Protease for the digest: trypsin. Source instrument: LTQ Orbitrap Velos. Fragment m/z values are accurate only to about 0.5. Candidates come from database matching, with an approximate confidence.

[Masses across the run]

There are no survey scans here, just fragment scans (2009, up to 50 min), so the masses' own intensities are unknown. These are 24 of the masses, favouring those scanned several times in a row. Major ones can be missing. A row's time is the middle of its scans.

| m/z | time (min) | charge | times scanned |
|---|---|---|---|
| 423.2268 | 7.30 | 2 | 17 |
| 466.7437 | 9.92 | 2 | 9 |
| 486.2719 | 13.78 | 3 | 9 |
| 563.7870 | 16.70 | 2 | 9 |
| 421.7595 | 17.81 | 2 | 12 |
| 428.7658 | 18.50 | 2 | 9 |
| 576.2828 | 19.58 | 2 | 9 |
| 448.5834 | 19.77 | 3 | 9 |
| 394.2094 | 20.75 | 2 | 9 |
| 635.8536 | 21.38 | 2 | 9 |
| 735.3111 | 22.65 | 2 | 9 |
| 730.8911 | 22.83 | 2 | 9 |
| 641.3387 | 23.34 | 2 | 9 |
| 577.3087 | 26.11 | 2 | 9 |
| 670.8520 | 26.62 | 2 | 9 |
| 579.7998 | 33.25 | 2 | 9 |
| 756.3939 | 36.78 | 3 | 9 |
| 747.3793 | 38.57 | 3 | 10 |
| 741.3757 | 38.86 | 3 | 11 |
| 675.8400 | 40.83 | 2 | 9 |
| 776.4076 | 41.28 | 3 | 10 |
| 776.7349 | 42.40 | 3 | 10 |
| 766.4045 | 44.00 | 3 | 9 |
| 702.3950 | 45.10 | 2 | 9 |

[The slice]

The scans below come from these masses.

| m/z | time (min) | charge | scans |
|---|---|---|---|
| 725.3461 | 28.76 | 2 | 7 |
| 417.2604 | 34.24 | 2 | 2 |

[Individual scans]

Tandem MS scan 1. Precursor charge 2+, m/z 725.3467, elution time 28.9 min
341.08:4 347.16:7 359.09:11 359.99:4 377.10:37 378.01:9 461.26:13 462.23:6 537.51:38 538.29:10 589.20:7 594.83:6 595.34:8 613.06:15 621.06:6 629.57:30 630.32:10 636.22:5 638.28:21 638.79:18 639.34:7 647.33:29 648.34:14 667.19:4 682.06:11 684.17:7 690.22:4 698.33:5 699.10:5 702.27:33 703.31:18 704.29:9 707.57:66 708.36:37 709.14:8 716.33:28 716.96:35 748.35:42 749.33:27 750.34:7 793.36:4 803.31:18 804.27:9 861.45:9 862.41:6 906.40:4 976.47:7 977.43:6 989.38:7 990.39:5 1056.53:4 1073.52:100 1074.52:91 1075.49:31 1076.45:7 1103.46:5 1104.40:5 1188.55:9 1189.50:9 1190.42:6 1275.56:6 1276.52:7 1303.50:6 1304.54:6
Identified fragments: y3 (347.16); b4-H2O (359.09); b4 (377.10); b4 M+1 (378.01); y4 (461.26); y9++ (537.51); b6 (589.20); y10++ (594.83); y5-NH3 (630.32); y11++ (638.28); y5 (647.33); y5 M+1 (648.34); y12++ (682.06); b7-H2O (684.17); b7 (702.27); b7 M+1 (703.31); parent-H2O++ (716.33); y6 (748.35); b8 (803.31); b8 M+1 (804.27); y7 (861.45); y7 M+1 (862.41); y8 (976.47); b9 (989.38); b9 M+1 (990.39); y9-NH3 (1056.53); y9 (1073.52); b10 (1103.46); y10 (1188.55); y10 M+1 (1189.50); b12 (1303.50)
Proposed sequence: SSSDPDLTWNSLK, probability 99%

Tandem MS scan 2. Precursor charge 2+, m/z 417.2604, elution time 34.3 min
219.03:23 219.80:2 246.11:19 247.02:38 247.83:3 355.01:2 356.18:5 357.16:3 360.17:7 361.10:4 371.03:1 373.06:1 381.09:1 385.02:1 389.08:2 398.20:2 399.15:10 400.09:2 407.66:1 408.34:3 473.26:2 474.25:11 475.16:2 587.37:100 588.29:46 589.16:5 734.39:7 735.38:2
Identified fragments: a2 (219.03); b2 (247.02); b3 (360.17); parent-H2O++ (408.34); y4 (474.25); y4 M+1 (475.16); y5 (587.37); y5 M+1 (588.29); y6 (734.39); y6 M+1 (735.38)
Proposed sequence: VFIVIDK, probability 90%

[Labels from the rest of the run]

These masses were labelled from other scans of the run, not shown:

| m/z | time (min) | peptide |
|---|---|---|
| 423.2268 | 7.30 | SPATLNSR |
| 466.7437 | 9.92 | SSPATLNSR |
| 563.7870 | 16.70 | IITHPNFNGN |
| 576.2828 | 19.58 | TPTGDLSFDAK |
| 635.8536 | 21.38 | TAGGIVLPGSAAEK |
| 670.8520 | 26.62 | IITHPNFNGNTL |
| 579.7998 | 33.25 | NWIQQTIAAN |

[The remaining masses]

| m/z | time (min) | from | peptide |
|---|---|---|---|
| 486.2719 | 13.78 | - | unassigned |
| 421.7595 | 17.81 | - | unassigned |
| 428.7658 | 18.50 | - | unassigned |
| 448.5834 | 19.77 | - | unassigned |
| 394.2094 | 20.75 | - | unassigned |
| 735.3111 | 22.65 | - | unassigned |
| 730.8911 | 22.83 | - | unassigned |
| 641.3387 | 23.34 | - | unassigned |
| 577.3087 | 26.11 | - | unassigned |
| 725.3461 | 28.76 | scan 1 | SSSDPDLTWNSLK |
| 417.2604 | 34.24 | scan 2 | VFIVIDK |
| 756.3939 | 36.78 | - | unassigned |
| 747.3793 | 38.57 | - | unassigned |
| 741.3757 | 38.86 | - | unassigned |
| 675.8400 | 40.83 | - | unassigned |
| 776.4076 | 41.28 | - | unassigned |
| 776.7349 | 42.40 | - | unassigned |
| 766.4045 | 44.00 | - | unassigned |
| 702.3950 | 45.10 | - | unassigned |